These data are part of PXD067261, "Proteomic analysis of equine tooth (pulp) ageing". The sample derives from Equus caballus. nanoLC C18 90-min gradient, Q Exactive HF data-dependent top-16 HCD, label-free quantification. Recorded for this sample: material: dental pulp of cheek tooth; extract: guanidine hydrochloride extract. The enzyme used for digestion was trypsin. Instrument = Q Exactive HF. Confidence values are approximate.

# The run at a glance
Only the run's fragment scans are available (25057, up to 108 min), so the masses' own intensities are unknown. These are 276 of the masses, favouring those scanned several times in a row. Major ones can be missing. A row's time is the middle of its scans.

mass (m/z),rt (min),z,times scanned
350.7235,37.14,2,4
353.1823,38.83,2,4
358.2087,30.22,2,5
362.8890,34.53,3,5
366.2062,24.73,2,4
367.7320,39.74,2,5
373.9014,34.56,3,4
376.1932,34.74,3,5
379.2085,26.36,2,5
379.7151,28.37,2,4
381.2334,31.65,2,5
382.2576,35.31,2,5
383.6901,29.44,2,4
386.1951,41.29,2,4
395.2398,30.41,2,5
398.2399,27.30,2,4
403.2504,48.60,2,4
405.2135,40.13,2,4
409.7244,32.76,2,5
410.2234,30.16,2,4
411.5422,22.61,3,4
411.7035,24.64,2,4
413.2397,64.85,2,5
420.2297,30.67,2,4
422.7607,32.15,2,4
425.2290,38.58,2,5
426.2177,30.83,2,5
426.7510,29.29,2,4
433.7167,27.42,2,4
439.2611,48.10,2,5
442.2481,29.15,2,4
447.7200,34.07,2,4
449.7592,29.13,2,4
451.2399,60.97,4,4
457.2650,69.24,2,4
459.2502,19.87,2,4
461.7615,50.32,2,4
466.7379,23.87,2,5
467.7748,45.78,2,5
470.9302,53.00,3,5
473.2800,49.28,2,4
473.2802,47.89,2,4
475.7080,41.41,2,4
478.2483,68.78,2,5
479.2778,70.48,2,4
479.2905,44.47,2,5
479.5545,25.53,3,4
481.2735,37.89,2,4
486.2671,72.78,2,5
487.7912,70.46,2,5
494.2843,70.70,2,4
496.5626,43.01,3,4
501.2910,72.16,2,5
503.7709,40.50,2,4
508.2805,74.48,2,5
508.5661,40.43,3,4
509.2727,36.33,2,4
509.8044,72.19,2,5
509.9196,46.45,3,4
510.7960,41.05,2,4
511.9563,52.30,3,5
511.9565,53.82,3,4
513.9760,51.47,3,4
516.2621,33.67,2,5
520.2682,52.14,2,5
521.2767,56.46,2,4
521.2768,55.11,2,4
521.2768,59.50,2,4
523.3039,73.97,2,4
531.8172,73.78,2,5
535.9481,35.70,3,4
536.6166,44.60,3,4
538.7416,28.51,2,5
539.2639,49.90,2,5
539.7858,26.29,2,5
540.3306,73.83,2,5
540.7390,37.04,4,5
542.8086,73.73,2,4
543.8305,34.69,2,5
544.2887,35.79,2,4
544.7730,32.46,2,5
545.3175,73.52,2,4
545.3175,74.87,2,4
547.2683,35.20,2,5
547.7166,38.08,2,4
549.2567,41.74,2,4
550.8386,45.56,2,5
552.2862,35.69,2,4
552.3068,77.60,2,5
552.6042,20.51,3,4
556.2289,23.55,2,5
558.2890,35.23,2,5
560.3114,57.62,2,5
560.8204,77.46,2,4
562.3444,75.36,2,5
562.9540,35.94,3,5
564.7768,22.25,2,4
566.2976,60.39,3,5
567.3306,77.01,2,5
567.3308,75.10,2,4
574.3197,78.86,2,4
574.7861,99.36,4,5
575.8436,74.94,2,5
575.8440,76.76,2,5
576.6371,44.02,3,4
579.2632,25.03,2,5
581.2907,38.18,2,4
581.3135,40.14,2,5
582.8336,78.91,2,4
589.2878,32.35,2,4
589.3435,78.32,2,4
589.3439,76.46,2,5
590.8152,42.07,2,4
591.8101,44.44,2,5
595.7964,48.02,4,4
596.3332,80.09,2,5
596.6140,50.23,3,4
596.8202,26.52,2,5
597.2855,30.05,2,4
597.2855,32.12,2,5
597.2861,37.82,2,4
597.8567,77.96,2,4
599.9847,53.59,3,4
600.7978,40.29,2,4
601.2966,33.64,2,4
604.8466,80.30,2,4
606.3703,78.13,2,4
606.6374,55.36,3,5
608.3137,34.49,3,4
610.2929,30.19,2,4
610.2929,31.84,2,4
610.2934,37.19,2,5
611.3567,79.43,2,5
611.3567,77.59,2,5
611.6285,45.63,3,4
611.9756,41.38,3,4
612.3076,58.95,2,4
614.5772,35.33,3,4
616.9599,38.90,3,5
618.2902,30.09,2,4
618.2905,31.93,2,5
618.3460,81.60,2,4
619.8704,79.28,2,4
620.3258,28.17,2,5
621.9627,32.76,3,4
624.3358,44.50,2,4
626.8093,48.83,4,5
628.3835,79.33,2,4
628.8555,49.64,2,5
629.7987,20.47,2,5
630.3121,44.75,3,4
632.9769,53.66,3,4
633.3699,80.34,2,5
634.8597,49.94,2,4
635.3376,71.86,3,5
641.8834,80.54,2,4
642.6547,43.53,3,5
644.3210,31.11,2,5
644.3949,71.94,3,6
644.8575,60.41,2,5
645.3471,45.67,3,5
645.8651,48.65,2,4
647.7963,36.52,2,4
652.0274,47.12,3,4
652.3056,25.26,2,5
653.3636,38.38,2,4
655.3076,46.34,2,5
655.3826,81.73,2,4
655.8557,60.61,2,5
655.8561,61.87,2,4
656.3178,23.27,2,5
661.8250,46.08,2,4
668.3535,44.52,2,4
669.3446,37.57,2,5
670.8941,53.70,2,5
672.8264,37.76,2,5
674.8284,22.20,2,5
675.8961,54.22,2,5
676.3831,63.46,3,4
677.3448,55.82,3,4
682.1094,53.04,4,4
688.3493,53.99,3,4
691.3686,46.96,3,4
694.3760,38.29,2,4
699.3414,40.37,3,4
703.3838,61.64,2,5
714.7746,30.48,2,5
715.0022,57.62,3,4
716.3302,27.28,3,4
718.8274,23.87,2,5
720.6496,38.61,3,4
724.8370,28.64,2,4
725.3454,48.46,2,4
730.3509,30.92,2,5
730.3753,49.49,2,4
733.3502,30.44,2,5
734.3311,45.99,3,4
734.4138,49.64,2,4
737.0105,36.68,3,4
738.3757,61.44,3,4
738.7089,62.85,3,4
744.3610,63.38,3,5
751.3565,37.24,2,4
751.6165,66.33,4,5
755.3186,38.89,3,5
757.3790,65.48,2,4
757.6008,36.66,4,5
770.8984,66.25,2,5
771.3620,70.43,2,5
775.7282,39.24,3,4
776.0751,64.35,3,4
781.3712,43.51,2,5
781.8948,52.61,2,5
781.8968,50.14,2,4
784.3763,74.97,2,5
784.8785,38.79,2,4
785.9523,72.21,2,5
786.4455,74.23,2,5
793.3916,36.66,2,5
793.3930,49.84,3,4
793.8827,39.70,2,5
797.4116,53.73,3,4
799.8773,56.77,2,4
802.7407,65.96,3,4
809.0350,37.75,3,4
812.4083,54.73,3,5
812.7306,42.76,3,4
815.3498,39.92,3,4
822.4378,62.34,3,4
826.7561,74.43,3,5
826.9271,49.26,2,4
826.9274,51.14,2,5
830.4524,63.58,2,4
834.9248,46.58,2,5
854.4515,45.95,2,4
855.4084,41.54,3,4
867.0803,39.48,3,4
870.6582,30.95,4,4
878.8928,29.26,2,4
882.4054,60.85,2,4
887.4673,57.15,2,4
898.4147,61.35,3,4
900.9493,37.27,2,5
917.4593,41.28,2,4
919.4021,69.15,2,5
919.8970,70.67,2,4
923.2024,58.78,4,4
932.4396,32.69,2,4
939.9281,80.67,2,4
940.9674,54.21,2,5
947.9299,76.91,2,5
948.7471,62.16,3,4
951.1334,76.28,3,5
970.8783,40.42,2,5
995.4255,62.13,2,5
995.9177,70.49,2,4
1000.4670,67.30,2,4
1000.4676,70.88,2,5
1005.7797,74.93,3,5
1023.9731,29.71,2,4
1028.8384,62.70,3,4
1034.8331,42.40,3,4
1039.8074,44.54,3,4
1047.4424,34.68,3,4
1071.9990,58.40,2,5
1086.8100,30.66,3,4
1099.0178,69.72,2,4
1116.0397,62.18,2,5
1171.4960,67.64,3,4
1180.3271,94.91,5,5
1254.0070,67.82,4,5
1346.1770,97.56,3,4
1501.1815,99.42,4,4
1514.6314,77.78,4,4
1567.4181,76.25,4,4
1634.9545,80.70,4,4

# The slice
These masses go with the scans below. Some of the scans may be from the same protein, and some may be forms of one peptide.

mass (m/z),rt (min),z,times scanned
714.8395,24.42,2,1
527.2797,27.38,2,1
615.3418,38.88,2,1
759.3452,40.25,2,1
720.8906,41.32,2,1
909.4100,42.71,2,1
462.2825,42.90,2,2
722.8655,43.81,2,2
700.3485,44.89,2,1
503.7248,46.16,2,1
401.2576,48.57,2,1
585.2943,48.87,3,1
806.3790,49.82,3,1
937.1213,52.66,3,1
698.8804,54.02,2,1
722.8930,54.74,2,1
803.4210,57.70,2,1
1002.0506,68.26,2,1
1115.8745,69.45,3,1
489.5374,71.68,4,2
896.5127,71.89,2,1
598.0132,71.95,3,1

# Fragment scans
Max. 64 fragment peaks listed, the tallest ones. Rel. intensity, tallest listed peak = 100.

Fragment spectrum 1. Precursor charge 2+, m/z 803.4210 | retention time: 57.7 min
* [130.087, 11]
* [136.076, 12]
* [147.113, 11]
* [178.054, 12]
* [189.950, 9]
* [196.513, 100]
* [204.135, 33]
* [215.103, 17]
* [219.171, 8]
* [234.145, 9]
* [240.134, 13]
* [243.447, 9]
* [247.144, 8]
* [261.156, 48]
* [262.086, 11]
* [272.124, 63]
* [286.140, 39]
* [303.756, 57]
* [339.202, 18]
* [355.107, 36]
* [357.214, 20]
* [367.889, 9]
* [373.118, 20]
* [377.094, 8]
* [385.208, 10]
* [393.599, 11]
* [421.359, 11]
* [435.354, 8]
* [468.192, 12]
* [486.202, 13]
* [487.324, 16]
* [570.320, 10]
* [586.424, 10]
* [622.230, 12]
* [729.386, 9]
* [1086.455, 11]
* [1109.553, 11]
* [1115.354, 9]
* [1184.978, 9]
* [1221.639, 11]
Labelled peaks: 130.087 [y1-NH3] | 147.113 [y1] | 215.103 [b2] | 261.156 [y2] | 272.124 [b3] | 286.140 [internal-DGL] | 357.214 [y3-NH3] | 385.208 [b4] | 487.324 [y4] | 1221.639 [y10]
Plausible peptides:
1. VDGLLTC(+57.02)C(+57.02)SILINK	0.90
From: Dimethylarginine dimethylaminohydrolase 1 (DDAH1, A0A3Q2GZF3)

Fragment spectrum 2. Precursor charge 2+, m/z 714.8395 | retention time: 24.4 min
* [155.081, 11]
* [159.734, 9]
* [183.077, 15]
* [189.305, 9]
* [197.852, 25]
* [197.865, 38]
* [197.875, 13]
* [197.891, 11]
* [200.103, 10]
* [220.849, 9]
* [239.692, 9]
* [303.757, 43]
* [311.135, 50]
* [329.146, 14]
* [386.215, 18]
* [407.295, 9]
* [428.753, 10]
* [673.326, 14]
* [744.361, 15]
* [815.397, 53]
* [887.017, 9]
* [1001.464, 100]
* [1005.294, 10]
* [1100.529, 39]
Labelled peaks: 155.081 [internal-GP] | 183.077 [b2-H2O] | 200.103 [internal-AQ] | 311.135 [b3-H2O] | 329.146 [b3] | 386.215 [y4] | 673.326 [y7] | 744.361 [y8] | 815.397 [y9] | 1001.464 [y11] | 1100.529 [y12]
Plausible peptides:
1. EAQVGEAATGEGGPR	0.90
From: Periaxin (PRX, A0A3Q2I4C1)

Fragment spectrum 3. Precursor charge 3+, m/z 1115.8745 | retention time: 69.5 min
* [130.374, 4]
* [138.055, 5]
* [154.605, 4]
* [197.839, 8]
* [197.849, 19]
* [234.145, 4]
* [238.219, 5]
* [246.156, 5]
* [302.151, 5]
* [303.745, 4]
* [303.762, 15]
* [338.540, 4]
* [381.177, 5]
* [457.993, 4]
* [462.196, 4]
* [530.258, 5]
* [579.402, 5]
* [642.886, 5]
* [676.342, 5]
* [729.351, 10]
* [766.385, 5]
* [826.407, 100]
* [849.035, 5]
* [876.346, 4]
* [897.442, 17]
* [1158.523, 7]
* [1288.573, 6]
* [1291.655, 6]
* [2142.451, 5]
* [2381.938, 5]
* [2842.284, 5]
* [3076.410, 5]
Labelled peaks: 246.156 [y2] | 302.151 [internal-PFG] | 381.177 [internal-PPGE] | 462.196 [internal-ADFQ] | 530.258 [internal-PFGVE] | 729.351 [y7] | 826.407 [y8] | 897.442 [y9] | 1158.523 [y11]
Plausible peptides:
1. GADFQALPAGSSAAVAPFGVELEC(+57.02)TAPPGEAEAR picked at isotope +2	0.60
From: Thrombomodulin (THBD, F6PNE7), if the peptide is right

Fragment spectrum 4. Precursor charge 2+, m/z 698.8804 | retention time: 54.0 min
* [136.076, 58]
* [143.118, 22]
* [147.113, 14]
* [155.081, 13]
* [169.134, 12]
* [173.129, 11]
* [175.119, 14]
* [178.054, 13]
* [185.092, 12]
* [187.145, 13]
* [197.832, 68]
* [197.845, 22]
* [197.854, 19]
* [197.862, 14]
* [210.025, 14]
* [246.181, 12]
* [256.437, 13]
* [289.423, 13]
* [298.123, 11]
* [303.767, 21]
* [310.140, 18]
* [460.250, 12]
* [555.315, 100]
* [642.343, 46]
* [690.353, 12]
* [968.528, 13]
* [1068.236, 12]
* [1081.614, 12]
Labelled peaks: 147.113 [y1] | 246.181 [y2] | 298.123 [b3-H2O] | 310.140 [internal-PPD] | 555.315 [y5] | 642.343 [y6] | 690.353 [parent-NH3 2+] | 968.528 [y10] | 1081.614 [y11]
Plausible peptides:
1. MPSLGIGVSPPDVK	0.90
From: Periaxin (PRX, A0A3Q2I4C1)

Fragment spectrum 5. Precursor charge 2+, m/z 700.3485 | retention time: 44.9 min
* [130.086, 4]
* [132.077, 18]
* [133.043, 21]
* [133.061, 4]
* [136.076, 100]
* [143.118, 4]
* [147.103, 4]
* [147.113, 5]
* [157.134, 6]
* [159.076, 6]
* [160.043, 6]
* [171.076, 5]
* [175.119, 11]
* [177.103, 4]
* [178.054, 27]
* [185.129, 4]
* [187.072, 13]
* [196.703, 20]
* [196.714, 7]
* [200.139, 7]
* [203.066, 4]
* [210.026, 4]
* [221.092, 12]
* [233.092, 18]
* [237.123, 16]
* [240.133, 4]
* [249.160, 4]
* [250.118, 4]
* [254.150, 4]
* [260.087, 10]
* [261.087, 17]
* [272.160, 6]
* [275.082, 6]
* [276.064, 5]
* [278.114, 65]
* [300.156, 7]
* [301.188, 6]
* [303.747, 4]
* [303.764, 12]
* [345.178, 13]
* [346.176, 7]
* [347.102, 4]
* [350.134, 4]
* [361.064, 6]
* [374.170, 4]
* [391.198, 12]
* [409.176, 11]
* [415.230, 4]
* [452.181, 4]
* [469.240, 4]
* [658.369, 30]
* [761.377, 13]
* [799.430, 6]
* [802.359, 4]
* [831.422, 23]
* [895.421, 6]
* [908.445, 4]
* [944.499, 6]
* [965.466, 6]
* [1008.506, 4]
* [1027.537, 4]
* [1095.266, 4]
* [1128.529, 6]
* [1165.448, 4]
Labelled peaks: 130.086 [y1-NH3] | 136.076 [immonium Y] | 147.113 [y1] | 159.076 [b2] | 254.150 [b3-H2O] | 272.160 [b3] | 761.377 [y7] | 908.445 [y8] | 965.466 [y9] | 1128.529 [y10]
Plausible peptides:
1. SAIYGFGDQSNLK	0.99
From: Saccharopine dehydrogenase-like oxidoreductase (SCCPDH, F6VHF2)

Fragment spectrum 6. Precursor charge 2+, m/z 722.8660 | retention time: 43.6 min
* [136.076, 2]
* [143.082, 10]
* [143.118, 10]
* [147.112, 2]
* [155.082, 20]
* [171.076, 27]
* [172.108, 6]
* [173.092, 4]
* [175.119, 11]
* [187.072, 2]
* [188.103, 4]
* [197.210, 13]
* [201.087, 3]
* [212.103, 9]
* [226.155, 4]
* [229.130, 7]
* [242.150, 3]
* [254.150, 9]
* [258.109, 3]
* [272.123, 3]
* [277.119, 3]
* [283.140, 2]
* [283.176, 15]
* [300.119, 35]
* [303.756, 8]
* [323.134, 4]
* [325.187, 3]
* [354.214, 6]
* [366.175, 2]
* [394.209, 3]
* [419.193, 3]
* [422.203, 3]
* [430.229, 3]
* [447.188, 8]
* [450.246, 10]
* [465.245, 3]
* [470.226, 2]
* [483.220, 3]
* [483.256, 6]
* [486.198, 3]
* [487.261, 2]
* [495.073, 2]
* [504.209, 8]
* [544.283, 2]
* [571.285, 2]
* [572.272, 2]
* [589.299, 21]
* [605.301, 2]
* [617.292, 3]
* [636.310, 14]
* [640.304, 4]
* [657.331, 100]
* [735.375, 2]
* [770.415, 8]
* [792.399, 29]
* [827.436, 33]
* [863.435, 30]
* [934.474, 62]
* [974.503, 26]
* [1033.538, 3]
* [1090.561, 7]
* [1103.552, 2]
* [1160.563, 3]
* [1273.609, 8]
Labelled peaks: 173.092 [a2] | 175.119 [y1] | 201.087 [b2] | 212.103 [internal-GPG] | 242.150 [internal-VAA] | 254.150 [internal-PGV] | 258.109 [b3] | 325.187 [internal-PGVA] | 450.246 [y4] | 636.310 [y6] | 735.375 [y7] | 792.399 [y8] | 863.435 [y9] | 934.474 [y10] | 1033.538 [y11] | 1090.561 [y12]
Plausible peptides:
1. AEGPGVAAGVGEGAFR	0.99
From: Periaxin (PRX, A0A3Q2I4C1)

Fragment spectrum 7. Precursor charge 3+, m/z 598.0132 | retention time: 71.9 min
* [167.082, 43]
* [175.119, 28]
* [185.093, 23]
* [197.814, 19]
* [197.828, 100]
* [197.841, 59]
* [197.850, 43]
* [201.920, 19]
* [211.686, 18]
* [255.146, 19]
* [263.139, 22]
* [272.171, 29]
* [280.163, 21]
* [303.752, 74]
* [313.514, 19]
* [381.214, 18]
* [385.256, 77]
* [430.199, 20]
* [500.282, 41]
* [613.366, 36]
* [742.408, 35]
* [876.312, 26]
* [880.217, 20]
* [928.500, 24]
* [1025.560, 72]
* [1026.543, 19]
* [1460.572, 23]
Labelled peaks: 175.119 [y1] | 255.146 [y2-NH3] | 272.171 [y2] | 385.256 [y3] | 500.282 [y4] | 613.366 [y5] | 742.408 [y6] | 928.500 [y8] | 1025.560 [y9]
Plausible peptides:
1. VGVPSLTLPSVELDLPR	0.99
From: Periaxin (PRX, A0A3Q2I4C1)

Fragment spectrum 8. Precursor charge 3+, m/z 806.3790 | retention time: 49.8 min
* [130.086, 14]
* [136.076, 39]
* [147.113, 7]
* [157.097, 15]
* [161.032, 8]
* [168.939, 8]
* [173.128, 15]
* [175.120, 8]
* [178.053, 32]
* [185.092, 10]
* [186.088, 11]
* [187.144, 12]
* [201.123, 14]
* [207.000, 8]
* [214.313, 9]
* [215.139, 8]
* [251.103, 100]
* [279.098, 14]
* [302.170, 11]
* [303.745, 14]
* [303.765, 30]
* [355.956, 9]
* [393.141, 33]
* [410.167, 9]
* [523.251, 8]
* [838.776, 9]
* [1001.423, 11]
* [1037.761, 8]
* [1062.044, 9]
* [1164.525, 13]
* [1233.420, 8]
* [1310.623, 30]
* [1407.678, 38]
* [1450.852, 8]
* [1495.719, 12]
Labelled peaks: 130.086 [y1-NH3] | 136.076 [immonium Y] | 147.113 [y1] | 157.097 [internal-SP-CO] | 173.128 [internal-IS-CO] | 185.092 [internal-SP] | 186.088 [internal-NA] | 187.144 [internal-TI-CO] | 201.123 [internal-IS] | 215.139 [internal-TI] | 251.103 [a2] | 279.098 [b2] | 302.170 [internal-STI] | 393.141 [b3] | 1310.623 [y11] | 1407.678 [y12]
Plausible peptides:
1. DYNASASTISPPSSMEEDKFIK	0.60
From: Microtubule associated protein 1B (MAP1B, A0A9L0TGU3), if the peptide is right

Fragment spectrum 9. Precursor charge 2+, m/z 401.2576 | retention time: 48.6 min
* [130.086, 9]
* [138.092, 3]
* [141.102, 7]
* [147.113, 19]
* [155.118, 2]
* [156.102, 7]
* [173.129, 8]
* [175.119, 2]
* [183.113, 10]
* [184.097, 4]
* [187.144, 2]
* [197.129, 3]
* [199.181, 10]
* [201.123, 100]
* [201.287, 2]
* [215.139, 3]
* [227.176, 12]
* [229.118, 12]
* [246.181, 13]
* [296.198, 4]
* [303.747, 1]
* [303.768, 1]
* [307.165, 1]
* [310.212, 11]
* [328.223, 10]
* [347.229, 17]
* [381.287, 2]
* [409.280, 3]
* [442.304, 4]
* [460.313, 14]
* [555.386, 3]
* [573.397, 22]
Labelled peaks: 130.086 [y1-NH3] | 147.113 [y1] | 187.144 [internal-LT-CO] | 197.129 [internal-LT-H2O] | 199.181 [internal-LL-CO] | 201.123 [a2] | 215.139 [internal-LT] | 227.176 [internal-LL] | 229.118 [b2] | 246.181 [y2] | 310.212 [internal-LLT-H2O] | 328.223 [internal-LLT] | 347.229 [y3] | 442.304 [y4-H2O] | 460.313 [y4] | 555.386 [y5-H2O] | 573.397 [y5]
Plausible peptides:
1. DLLLTVK	0.99
From: Fibulin-1 (FBLN1, A0A5F5PHD4)

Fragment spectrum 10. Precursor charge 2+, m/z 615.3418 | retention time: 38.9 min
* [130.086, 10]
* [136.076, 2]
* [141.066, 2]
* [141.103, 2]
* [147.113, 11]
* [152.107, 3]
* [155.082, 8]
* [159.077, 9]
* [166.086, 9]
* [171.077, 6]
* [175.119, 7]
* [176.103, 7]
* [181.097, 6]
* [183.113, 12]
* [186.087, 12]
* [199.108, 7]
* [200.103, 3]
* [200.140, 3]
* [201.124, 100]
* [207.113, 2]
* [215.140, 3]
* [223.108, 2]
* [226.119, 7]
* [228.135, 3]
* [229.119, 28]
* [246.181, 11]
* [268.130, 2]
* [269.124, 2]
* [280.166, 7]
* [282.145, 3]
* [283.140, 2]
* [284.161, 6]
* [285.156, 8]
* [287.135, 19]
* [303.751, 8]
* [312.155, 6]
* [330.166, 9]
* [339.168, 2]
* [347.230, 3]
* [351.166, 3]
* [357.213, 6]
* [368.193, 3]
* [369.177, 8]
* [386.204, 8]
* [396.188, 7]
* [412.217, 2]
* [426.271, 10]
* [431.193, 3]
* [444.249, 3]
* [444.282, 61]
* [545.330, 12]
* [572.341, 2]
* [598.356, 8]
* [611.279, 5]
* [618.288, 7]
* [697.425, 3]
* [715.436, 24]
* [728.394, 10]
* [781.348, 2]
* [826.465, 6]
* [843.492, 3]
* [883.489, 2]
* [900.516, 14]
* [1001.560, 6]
Labelled peaks: 130.086 [y1-NH3] | 141.066 [internal-TG-H2O] | 147.113 [y1] | 159.077 [internal-TG] | 181.097 [internal-TP-H2O] | 186.087 [internal-GQ] | 199.108 [internal-TP] | 200.140 [internal-QV-CO] | 201.124 [a2] | 215.140 [internal-LT] | 228.135 [internal-QV] | 229.119 [b2] | 246.181 [y2] | 269.124 [internal-TGQ-H2O] | 285.156 [internal-GQV] | 287.135 [internal-TGQ] | 312.155 [b3-H2O] | 330.166 [b3] | 347.230 [y3] | 369.177 [b4-H2O] | 386.204 [internal-TGQV] | 426.271 [y4-H2O] | 444.282 [y4] | 545.330 [y5] | 598.356 [y6-H2O] | 697.425 [y7-H2O] | 715.436 [y7] | 826.465 [y8-NH3] | 843.492 [y8] | 883.489 [y9-NH3] | 900.516 [y9] | 1001.560 [y10]
Plausible peptides:
1. DLTGQVATPTVK	0.99
From: Microtubule associated protein 1B (MAP1B, A0A9L0TGU3)

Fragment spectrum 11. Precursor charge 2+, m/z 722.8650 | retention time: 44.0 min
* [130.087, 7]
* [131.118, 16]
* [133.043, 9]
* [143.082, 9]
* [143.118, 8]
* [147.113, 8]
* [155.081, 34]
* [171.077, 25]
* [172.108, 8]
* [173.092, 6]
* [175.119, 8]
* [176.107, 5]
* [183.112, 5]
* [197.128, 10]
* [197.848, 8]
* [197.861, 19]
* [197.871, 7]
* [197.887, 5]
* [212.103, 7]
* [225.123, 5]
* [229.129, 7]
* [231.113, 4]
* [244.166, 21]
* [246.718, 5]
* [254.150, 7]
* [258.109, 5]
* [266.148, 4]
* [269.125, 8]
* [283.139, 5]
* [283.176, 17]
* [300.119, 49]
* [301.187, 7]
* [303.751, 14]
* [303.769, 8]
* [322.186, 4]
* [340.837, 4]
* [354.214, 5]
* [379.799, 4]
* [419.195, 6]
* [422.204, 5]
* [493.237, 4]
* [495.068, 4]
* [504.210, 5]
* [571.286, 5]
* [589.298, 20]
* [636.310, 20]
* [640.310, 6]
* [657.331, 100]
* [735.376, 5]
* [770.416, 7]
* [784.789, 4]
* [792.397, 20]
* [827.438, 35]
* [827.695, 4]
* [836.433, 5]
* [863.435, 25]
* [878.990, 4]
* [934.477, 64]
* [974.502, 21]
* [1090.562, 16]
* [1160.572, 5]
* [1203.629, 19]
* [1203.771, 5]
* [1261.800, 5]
The same precursor as scan 6 and at about the same time. Recurring here: that scan's b3, y1, y6, y7, y8, y9, y10 and y12.
Labelled peaks: 173.092 [a2] | 175.119 [y1] | 212.103 [internal-GPG] | 254.150 [internal-PGV] | 258.109 [b3] | 322.186 [y2] | 493.237 [b6-H2O] | 636.310 [y6] | 735.376 [y7] | 792.397 [y8] | 863.435 [y9] | 934.477 [y10] | 1090.562 [y12]
Plausible peptides:
1. AEGPGVAAGVGEGAFR	0.99
From: Periaxin (PRX, A0A3Q2I4C1)

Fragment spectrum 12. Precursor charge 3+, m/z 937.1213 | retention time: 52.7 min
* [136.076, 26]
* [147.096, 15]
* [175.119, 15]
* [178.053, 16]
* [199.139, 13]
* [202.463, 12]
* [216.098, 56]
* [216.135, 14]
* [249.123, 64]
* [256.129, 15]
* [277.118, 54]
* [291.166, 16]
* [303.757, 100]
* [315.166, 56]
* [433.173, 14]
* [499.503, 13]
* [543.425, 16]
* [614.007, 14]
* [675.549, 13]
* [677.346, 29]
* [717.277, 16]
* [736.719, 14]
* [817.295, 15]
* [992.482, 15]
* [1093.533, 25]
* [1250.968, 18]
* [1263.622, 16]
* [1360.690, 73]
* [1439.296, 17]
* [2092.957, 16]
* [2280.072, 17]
Labelled peaks: 136.076 [immonium Y] | 216.098 [internal-SQ] | 216.135 [y2-H2O] | 249.123 [a2] | 277.118 [b2] | 291.166 [y3] | 433.173 [b4-H2O] | 677.346 [y7] | 992.482 [y10] | 1093.533 [y11] | 1263.622 [y13] | 1360.690 [y14]
Plausible peptides:
1. FESSLYSQEYSKPAVTSLN(+0.98)GLSEGSK	0.85
From: Microtubule associated protein 1B (MAP1B, A0A9L0TGU3)

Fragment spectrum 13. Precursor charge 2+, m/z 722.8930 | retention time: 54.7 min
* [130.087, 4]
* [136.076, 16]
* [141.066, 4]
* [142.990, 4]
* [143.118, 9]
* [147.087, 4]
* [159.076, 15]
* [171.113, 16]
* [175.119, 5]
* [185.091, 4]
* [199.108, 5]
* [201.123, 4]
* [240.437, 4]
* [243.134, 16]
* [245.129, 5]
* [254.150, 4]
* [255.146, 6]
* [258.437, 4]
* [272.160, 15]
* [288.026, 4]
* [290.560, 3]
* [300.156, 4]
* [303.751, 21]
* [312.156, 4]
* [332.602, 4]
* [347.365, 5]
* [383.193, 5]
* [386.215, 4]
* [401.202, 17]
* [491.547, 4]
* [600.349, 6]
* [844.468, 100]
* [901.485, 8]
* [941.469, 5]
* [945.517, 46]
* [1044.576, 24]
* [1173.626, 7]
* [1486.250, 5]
Labelled peaks: 141.066 [b2-H2O] | 143.118 [internal-GL-CO] | 159.076 [b2] | 171.113 [internal-GL] | 175.119 [y1] | 199.108 [internal-TP] | 201.123 [internal-VT] | 243.134 [internal-LE] | 245.129 [internal-PF] | 254.150 [b3-H2O] | 255.146 [y2-NH3] | 272.160 [b3] | 300.156 [internal-GLE] | 383.193 [b4-H2O] | 386.215 [y3] | 401.202 [b4] | 600.349 [y5] | 844.468 [y7] | 945.517 [y8] | 1044.576 [y9] | 1173.626 [b11]
Plausible peptides:
1. TGLEVTPFITNPR	0.99
From: Aspartoacylase (ASPA, F6WMI4)

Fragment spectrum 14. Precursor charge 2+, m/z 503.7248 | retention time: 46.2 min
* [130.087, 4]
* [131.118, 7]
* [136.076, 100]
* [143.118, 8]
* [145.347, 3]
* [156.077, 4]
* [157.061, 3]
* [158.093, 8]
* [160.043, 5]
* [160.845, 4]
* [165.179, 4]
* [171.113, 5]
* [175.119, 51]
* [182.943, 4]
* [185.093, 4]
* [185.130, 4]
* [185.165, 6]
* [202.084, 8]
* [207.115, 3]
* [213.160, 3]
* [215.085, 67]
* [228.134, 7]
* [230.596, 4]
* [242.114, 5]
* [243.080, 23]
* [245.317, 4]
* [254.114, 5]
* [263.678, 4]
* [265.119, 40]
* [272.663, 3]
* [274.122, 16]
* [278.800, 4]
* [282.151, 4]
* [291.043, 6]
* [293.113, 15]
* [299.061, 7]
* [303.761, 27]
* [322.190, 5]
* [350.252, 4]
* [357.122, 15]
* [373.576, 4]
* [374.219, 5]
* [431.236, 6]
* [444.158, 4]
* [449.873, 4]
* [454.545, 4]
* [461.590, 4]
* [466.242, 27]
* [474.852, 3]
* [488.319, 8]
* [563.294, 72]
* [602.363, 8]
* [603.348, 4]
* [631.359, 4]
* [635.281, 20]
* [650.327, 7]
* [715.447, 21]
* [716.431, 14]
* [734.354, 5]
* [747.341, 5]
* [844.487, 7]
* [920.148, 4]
Labelled peaks: 158.093 [y1-NH3] | 175.119 [y1] | 215.085 [a2] | 242.114 [internal-SPG] | 243.080 [b2] | 282.151 [y5 2+] | 322.190 [y2] | 357.122 [b3] | 444.158 [b4] | 466.242 [y4] | 563.294 [y5] | 650.327 [y6] | 747.341 [y7-NH3]
Plausible peptides:
1. C(+39.99)VNSPGSFR	0.75
From: Fibulin-1 (FBLN1, A0A5F5PHD4), if the peptide is right

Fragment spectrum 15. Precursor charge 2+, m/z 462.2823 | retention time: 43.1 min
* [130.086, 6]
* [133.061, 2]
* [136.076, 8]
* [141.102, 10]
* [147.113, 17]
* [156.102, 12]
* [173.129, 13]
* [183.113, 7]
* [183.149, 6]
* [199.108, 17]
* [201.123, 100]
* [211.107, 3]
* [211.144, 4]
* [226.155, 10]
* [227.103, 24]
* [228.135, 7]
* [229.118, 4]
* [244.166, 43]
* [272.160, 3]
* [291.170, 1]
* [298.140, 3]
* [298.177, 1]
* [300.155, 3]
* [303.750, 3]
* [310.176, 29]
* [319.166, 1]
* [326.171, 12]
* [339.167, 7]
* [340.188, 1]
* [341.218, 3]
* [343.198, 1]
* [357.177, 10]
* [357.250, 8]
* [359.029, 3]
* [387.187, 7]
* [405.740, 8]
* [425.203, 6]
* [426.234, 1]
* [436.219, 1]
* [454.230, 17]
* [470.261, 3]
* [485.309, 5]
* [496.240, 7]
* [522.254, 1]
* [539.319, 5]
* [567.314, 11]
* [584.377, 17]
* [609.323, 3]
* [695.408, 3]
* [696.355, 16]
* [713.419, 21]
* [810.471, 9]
Labelled peaks: 130.086 [y1-NH3] | 147.113 [y1] | 183.149 [a2] | 211.144 [b2] | 226.155 [y2-H2O] | 244.166 [y2] | 326.171 [internal-PEV] | 339.167 [internal-EVQ-H2O] | 340.188 [b3] | 341.218 [internal-VQL] | 357.177 [internal-EVQ] | 357.250 [y3] | 405.740 [y7 2+] | 454.230 [internal-PEVQ] | 470.261 [internal-EVQL] | 485.309 [y4] | 539.319 [a5] | 567.314 [b5] | 584.377 [y5] | 695.408 [y6-H2O] | 713.419 [y6] | 810.471 [y7]
Plausible peptides:
1. LPEVQLPK	0.99
From: Periaxin (PRX, A0A3Q2I4C1)
Likely interfering peptide: DISLADYK [z=2] - 229.118 [b2] | 310.176 [y2] | 425.203 [y3] | 496.240 [y4] | 609.323 [y5] | 696.355 [y6]

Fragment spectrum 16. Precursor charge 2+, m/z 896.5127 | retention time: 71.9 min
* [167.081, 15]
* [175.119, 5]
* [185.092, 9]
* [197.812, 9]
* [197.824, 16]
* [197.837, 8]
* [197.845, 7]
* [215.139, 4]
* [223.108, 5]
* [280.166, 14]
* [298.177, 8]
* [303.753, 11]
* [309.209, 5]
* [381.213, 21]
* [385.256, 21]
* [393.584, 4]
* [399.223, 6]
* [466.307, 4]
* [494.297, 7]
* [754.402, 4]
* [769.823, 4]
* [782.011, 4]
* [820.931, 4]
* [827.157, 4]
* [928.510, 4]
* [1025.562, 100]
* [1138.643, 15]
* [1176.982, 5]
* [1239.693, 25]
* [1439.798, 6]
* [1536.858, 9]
The same neutral mass as scan 7, at another charge and at about the same time. The peaks in common include that scan's y1, y3, y8 and y9.
Labelled peaks: 167.081 [internal-PS-H2O] | 175.119 [y1] | 185.092 [internal-PS] | 215.139 [internal-LT] | 280.166 [internal-PSL-H2O] | 298.177 [internal-PSL] | 385.256 [y3] | 399.223 [internal-PSLT] | 928.510 [y8] | 1025.562 [y9] | 1138.643 [y10] | 1239.693 [y11] | 1439.798 [y13] | 1536.858 [y14]
Plausible peptides:
1. VGVPSLTLPSVELDLPR	0.99
From: Periaxin (PRX, A0A3Q2I4C1)

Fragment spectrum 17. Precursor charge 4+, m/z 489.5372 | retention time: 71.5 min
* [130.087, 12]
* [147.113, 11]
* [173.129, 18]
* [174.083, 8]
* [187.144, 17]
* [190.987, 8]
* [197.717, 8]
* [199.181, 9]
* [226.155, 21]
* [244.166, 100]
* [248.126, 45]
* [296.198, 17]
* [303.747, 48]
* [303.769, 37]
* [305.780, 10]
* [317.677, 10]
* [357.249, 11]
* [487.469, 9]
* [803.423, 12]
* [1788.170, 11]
Labelled peaks: none
Plausible peptides: no confident match

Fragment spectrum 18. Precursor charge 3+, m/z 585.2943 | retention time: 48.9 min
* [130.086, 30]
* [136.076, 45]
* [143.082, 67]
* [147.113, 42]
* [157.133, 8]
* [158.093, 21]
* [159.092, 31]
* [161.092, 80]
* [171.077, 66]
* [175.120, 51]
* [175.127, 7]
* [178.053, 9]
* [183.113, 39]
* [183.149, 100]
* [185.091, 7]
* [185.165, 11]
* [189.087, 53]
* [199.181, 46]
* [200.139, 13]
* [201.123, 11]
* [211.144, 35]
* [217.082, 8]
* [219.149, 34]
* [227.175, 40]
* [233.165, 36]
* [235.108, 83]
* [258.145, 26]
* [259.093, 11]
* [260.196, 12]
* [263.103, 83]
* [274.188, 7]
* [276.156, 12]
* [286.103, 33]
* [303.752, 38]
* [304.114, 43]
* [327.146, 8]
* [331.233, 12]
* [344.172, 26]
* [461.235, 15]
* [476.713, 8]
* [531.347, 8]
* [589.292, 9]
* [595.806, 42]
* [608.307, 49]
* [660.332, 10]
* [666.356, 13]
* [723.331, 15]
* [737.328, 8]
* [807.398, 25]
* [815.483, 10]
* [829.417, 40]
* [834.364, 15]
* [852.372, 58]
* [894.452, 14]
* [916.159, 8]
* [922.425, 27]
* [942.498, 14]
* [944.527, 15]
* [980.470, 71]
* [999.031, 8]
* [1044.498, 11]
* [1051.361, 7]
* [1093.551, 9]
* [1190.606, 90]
Labelled peaks: 130.086 [y1-NH3] | 147.113 [y1] | 161.092 [a2] | 171.077 [b2-H2O] | 189.087 [b2] | 258.145 [y2-H2O] | 276.156 [y2] | 286.103 [b3-H2O] | 304.114 [b3] | 461.235 [y4] | 595.806 [y10 2+] | 608.307 [y5] | 723.331 [y6] | 834.364 [y7-H2O] | 852.372 [y7] | 980.470 [y8] | 1093.551 [y9] | 1190.606 [y10]
Plausible peptides:
1. STDFIPIKEDFGQEK	0.99
From: Microtubule associated protein 1B (MAP1B, A0A9L0TGU3)

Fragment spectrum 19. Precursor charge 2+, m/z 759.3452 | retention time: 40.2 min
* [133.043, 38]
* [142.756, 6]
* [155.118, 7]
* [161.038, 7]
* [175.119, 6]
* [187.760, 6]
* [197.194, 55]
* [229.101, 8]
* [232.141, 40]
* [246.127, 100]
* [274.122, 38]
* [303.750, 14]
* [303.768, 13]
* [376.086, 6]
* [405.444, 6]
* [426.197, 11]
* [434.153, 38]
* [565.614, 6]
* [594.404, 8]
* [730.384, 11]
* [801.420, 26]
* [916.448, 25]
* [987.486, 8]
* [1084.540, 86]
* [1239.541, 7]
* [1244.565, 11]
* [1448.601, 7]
Labelled peaks: 133.043 [a1] | 175.119 [y1] | 232.141 [y2] | 246.127 [a2] | 274.122 [b2] | 426.197 [internal-PADAA] | 434.153 [b3] | 730.384 [y7] | 801.420 [y8] | 916.448 [y9] | 987.486 [y10] | 1084.540 [y11] | 1244.565 [y12]
Plausible peptides:
1. C(+57.02)LC(+57.02)PADAALQADGR	0.99
From: Thrombomodulin (THBD, F6PNE7)

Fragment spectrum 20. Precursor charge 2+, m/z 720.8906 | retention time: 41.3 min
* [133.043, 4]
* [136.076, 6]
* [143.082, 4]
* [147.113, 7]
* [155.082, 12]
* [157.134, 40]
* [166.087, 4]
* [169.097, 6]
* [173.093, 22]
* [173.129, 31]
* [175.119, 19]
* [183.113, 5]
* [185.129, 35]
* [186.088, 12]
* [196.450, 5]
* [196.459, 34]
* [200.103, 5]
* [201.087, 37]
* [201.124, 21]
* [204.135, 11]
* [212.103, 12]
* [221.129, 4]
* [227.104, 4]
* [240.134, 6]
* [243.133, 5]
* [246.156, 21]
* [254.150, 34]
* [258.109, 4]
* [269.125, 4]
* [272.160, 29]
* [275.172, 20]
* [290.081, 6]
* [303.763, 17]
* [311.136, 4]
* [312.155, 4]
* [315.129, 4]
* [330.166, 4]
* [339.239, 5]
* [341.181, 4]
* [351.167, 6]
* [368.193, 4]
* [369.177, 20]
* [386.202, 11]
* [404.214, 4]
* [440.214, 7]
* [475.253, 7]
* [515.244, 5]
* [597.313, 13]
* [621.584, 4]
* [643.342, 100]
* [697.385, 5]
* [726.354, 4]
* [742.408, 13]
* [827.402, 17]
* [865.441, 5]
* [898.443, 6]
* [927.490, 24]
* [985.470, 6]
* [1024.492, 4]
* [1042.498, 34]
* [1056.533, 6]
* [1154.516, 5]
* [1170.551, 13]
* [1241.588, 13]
Labelled peaks: 143.082 [internal-AA] | 147.113 [y1] | 157.134 [a2] | 169.097 [internal-PA] | 173.093 [internal-AE-CO] | 173.129 [internal-LS-CO] | 183.113 [internal-LS-H2O] | 185.129 [b2] | 186.088 [internal-GQ] | 201.087 [internal-AE] | 201.124 [internal-LS] | 204.135 [y2] | 240.134 [internal-PAA] | 243.133 [internal-LE] | 254.150 [b3-H2O] | 258.109 [internal-EAG] | 272.160 [b3] | 275.172 [y3] | 312.155 [internal-SLE-H2O] | 315.129 [internal-EGQ] | 330.166 [internal-SLE] | 369.177 [internal-PAAE] | 386.202 [y4-H2O] | 404.214 [y4] | 440.214 [internal-PAAEA] | 475.253 [y5] | 643.342 [y7] | 742.408 [y8] | 927.490 [y10] | 1056.533 [y11]
Plausible peptides:
1. ALSLEGQVPAAEAGK	0.99
From: Periaxin (PRX, A0A3Q2I4C1)

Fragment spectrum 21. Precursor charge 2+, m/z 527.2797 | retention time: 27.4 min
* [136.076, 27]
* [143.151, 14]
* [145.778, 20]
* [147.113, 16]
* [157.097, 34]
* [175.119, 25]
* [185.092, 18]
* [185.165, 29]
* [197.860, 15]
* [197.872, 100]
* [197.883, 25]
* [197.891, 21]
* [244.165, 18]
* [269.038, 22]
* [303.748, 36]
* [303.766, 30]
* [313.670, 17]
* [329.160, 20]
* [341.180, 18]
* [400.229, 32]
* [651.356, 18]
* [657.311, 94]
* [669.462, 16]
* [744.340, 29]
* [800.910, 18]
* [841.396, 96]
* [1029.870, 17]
Labelled peaks: 175.119 [y1] | 185.165 [a2] | 329.160 [y5 2+] | 400.229 [y3] | 657.311 [y5] | 744.340 [y6] | 841.396 [y7]
Plausible peptides:
1. LVPSPC(+57.02)PQR	0.99
From: Thrombomodulin (THBD, F6PNE7)

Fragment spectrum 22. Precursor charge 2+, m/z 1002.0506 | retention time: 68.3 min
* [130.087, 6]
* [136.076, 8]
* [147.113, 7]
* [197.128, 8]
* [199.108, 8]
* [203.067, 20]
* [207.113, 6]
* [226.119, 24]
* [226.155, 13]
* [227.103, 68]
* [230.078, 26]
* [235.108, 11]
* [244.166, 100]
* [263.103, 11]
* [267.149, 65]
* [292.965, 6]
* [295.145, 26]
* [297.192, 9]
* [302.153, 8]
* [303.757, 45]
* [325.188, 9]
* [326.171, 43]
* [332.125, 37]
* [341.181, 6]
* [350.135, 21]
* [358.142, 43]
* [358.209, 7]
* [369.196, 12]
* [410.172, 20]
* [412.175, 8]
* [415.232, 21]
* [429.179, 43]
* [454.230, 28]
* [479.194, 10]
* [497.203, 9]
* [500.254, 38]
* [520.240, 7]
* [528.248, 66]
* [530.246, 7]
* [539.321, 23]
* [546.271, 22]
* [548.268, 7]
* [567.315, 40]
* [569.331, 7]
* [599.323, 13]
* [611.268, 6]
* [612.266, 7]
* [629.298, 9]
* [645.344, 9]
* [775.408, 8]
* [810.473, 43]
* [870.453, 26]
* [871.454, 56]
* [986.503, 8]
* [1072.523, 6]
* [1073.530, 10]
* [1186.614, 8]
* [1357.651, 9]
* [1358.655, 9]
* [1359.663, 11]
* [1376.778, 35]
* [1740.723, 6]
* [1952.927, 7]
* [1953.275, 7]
Compared with scan 15, the neutral mass is about 1079.54 Da heavier. Recurring here: scan 15's y1, y2 and y7.
Labelled peaks: 130.087 [y1-NH3] | 147.113 [y1] | 197.128 [b2] | 226.155 [y2-H2O] | 244.166 [y2] | 302.153 [internal-MAV] | 326.171 [b3] | 332.125 [internal-EMA] | 358.142 [internal-PEM] | 429.179 [internal-PEMA] | 454.230 [internal-PEVQ] | 500.254 [a5] | 528.248 [b5] | 567.315 [internal-PEVQL] | 810.473 [y7] | 1376.778 [y12]
Plausible peptides:
1. VPEMAVPEVQLPEVQLPK	0.90
From: Periaxin (PRX, A0A3Q2I4C1)
Likely interfering peptide: FFDSFGDLSNPGAVMGNPK [z=2] - 295.145 [b2] | 358.209 [y3] | 410.172 [b3] | 415.232 [y4] | 497.203 [b4] | 546.271 [y5] | 870.453 [y9]

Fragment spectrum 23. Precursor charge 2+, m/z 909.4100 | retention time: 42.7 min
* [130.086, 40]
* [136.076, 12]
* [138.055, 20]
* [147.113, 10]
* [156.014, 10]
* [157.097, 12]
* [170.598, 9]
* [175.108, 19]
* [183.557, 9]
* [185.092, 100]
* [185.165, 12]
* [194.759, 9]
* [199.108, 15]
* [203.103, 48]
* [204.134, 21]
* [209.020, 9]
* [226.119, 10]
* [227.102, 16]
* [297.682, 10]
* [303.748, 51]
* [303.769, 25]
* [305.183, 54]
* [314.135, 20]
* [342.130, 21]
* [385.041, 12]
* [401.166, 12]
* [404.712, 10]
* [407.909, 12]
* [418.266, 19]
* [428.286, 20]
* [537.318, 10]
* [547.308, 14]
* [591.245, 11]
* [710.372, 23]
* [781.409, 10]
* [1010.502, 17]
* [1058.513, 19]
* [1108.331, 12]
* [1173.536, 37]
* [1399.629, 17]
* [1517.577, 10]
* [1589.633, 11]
Labelled peaks: 130.086 [y1-NH3] | 136.076 [immonium Y] | 147.113 [y1] | 175.108 [a2] | 185.092 [b2-H2O] | 199.108 [internal-PE-CO] | 203.103 [b2] | 204.134 [y2] | 227.102 [internal-PE] | 305.183 [y3] | 314.135 [b3-H2O] | 342.130 [internal-PED] | 401.166 [b4-H2O] | 418.266 [y4] | 547.308 [y5] | 710.372 [y6] | 781.409 [y7] | 1058.513 [y10] | 1173.536 [y11] | 1399.629 [y13]
Plausible peptides:
1. TTESPEDGGYAYEITGK	0.99
From: Microtubule associated protein 1B (MAP1B, A0A9L0TGU3)

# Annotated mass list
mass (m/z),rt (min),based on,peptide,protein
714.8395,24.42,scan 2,EAQVGEAATGEGGPR,PRX
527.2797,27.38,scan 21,LVPSPC(+57.02)PQR,THBD
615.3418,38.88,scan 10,DLTGQVATPTVK,MAP1B
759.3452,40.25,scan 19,C(+57.02)LC(+57.02)PADAALQADGR,THBD
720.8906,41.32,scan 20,ALSLEGQVPAAEAGK,PRX
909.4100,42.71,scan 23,TTESPEDGGYAYEITGK,MAP1B
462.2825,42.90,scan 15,LPEVQLPK,PRX
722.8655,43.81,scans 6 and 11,AEGPGVAAGVGEGAFR,PRX
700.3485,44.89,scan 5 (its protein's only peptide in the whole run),SAIYGFGDQSNLK,SCCPDH (rests on one peptide)
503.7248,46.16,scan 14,C(+39.99)VNSPGSFR (uncertain),"FBLN1, if the peptide is right"
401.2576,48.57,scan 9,DLLLTVK,FBLN1
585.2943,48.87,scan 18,STDFIPIKEDFGQEK,MAP1B
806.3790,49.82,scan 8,DYNASASTISPPSSMEEDKFIK (uncertain),"MAP1B, if the peptide is right"
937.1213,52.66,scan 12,FESSLYSQEYSKPAVTSLN(+0.98)GLSEGSK,MAP1B
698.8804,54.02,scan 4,MPSLGIGVSPPDVK,PRX
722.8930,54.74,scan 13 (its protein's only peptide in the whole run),TGLEVTPFITNPR,ASPA (rests on one peptide)
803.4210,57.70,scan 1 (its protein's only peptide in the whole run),VDGLLTC(+57.02)C(+57.02)SILINK,DDAH1 (rests on one peptide)
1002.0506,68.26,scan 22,VPEMAVPEVQLPEVQLPK,PRX
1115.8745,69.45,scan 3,GADFQALPAGSSAAVAPFGVELEC(+57.02)TAPPGEAEAR picked at isotope +2 (uncertain),"THBD, if the peptide is right"
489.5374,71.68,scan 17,no label,-
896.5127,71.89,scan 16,VGVPSLTLPSVELDLPR,PRX
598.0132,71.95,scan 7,VGVPSLTLPSVELDLPR,PRX

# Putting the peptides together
- Scans 2, 4, 6, 7, 11, 15, 16, 20 and 22: 7 peptides of Periaxin (PRX, A0A3Q2I4C1). These scans cover residues 428-441, 489-496, 604-621, 807-838, 842-857 and 1188-1202 of its 1417 residues.
- Scans 10, 12, 18 and 23: 4 peptides of Microtubule associated protein 1B (MAP1B, A0A9L0TGU3). These scans cover residues 520-531, 1120-1145, 1419-1433 and 1887-1903 of its 2426 residues. Scan 8 may belong here too.
- Scans 19 and 21: 2 peptides of Thrombomodulin (THBD, F6PNE7). These scans cover residues 263-276 and 329-337 of its 574 residues. Scan 3 may belong here too.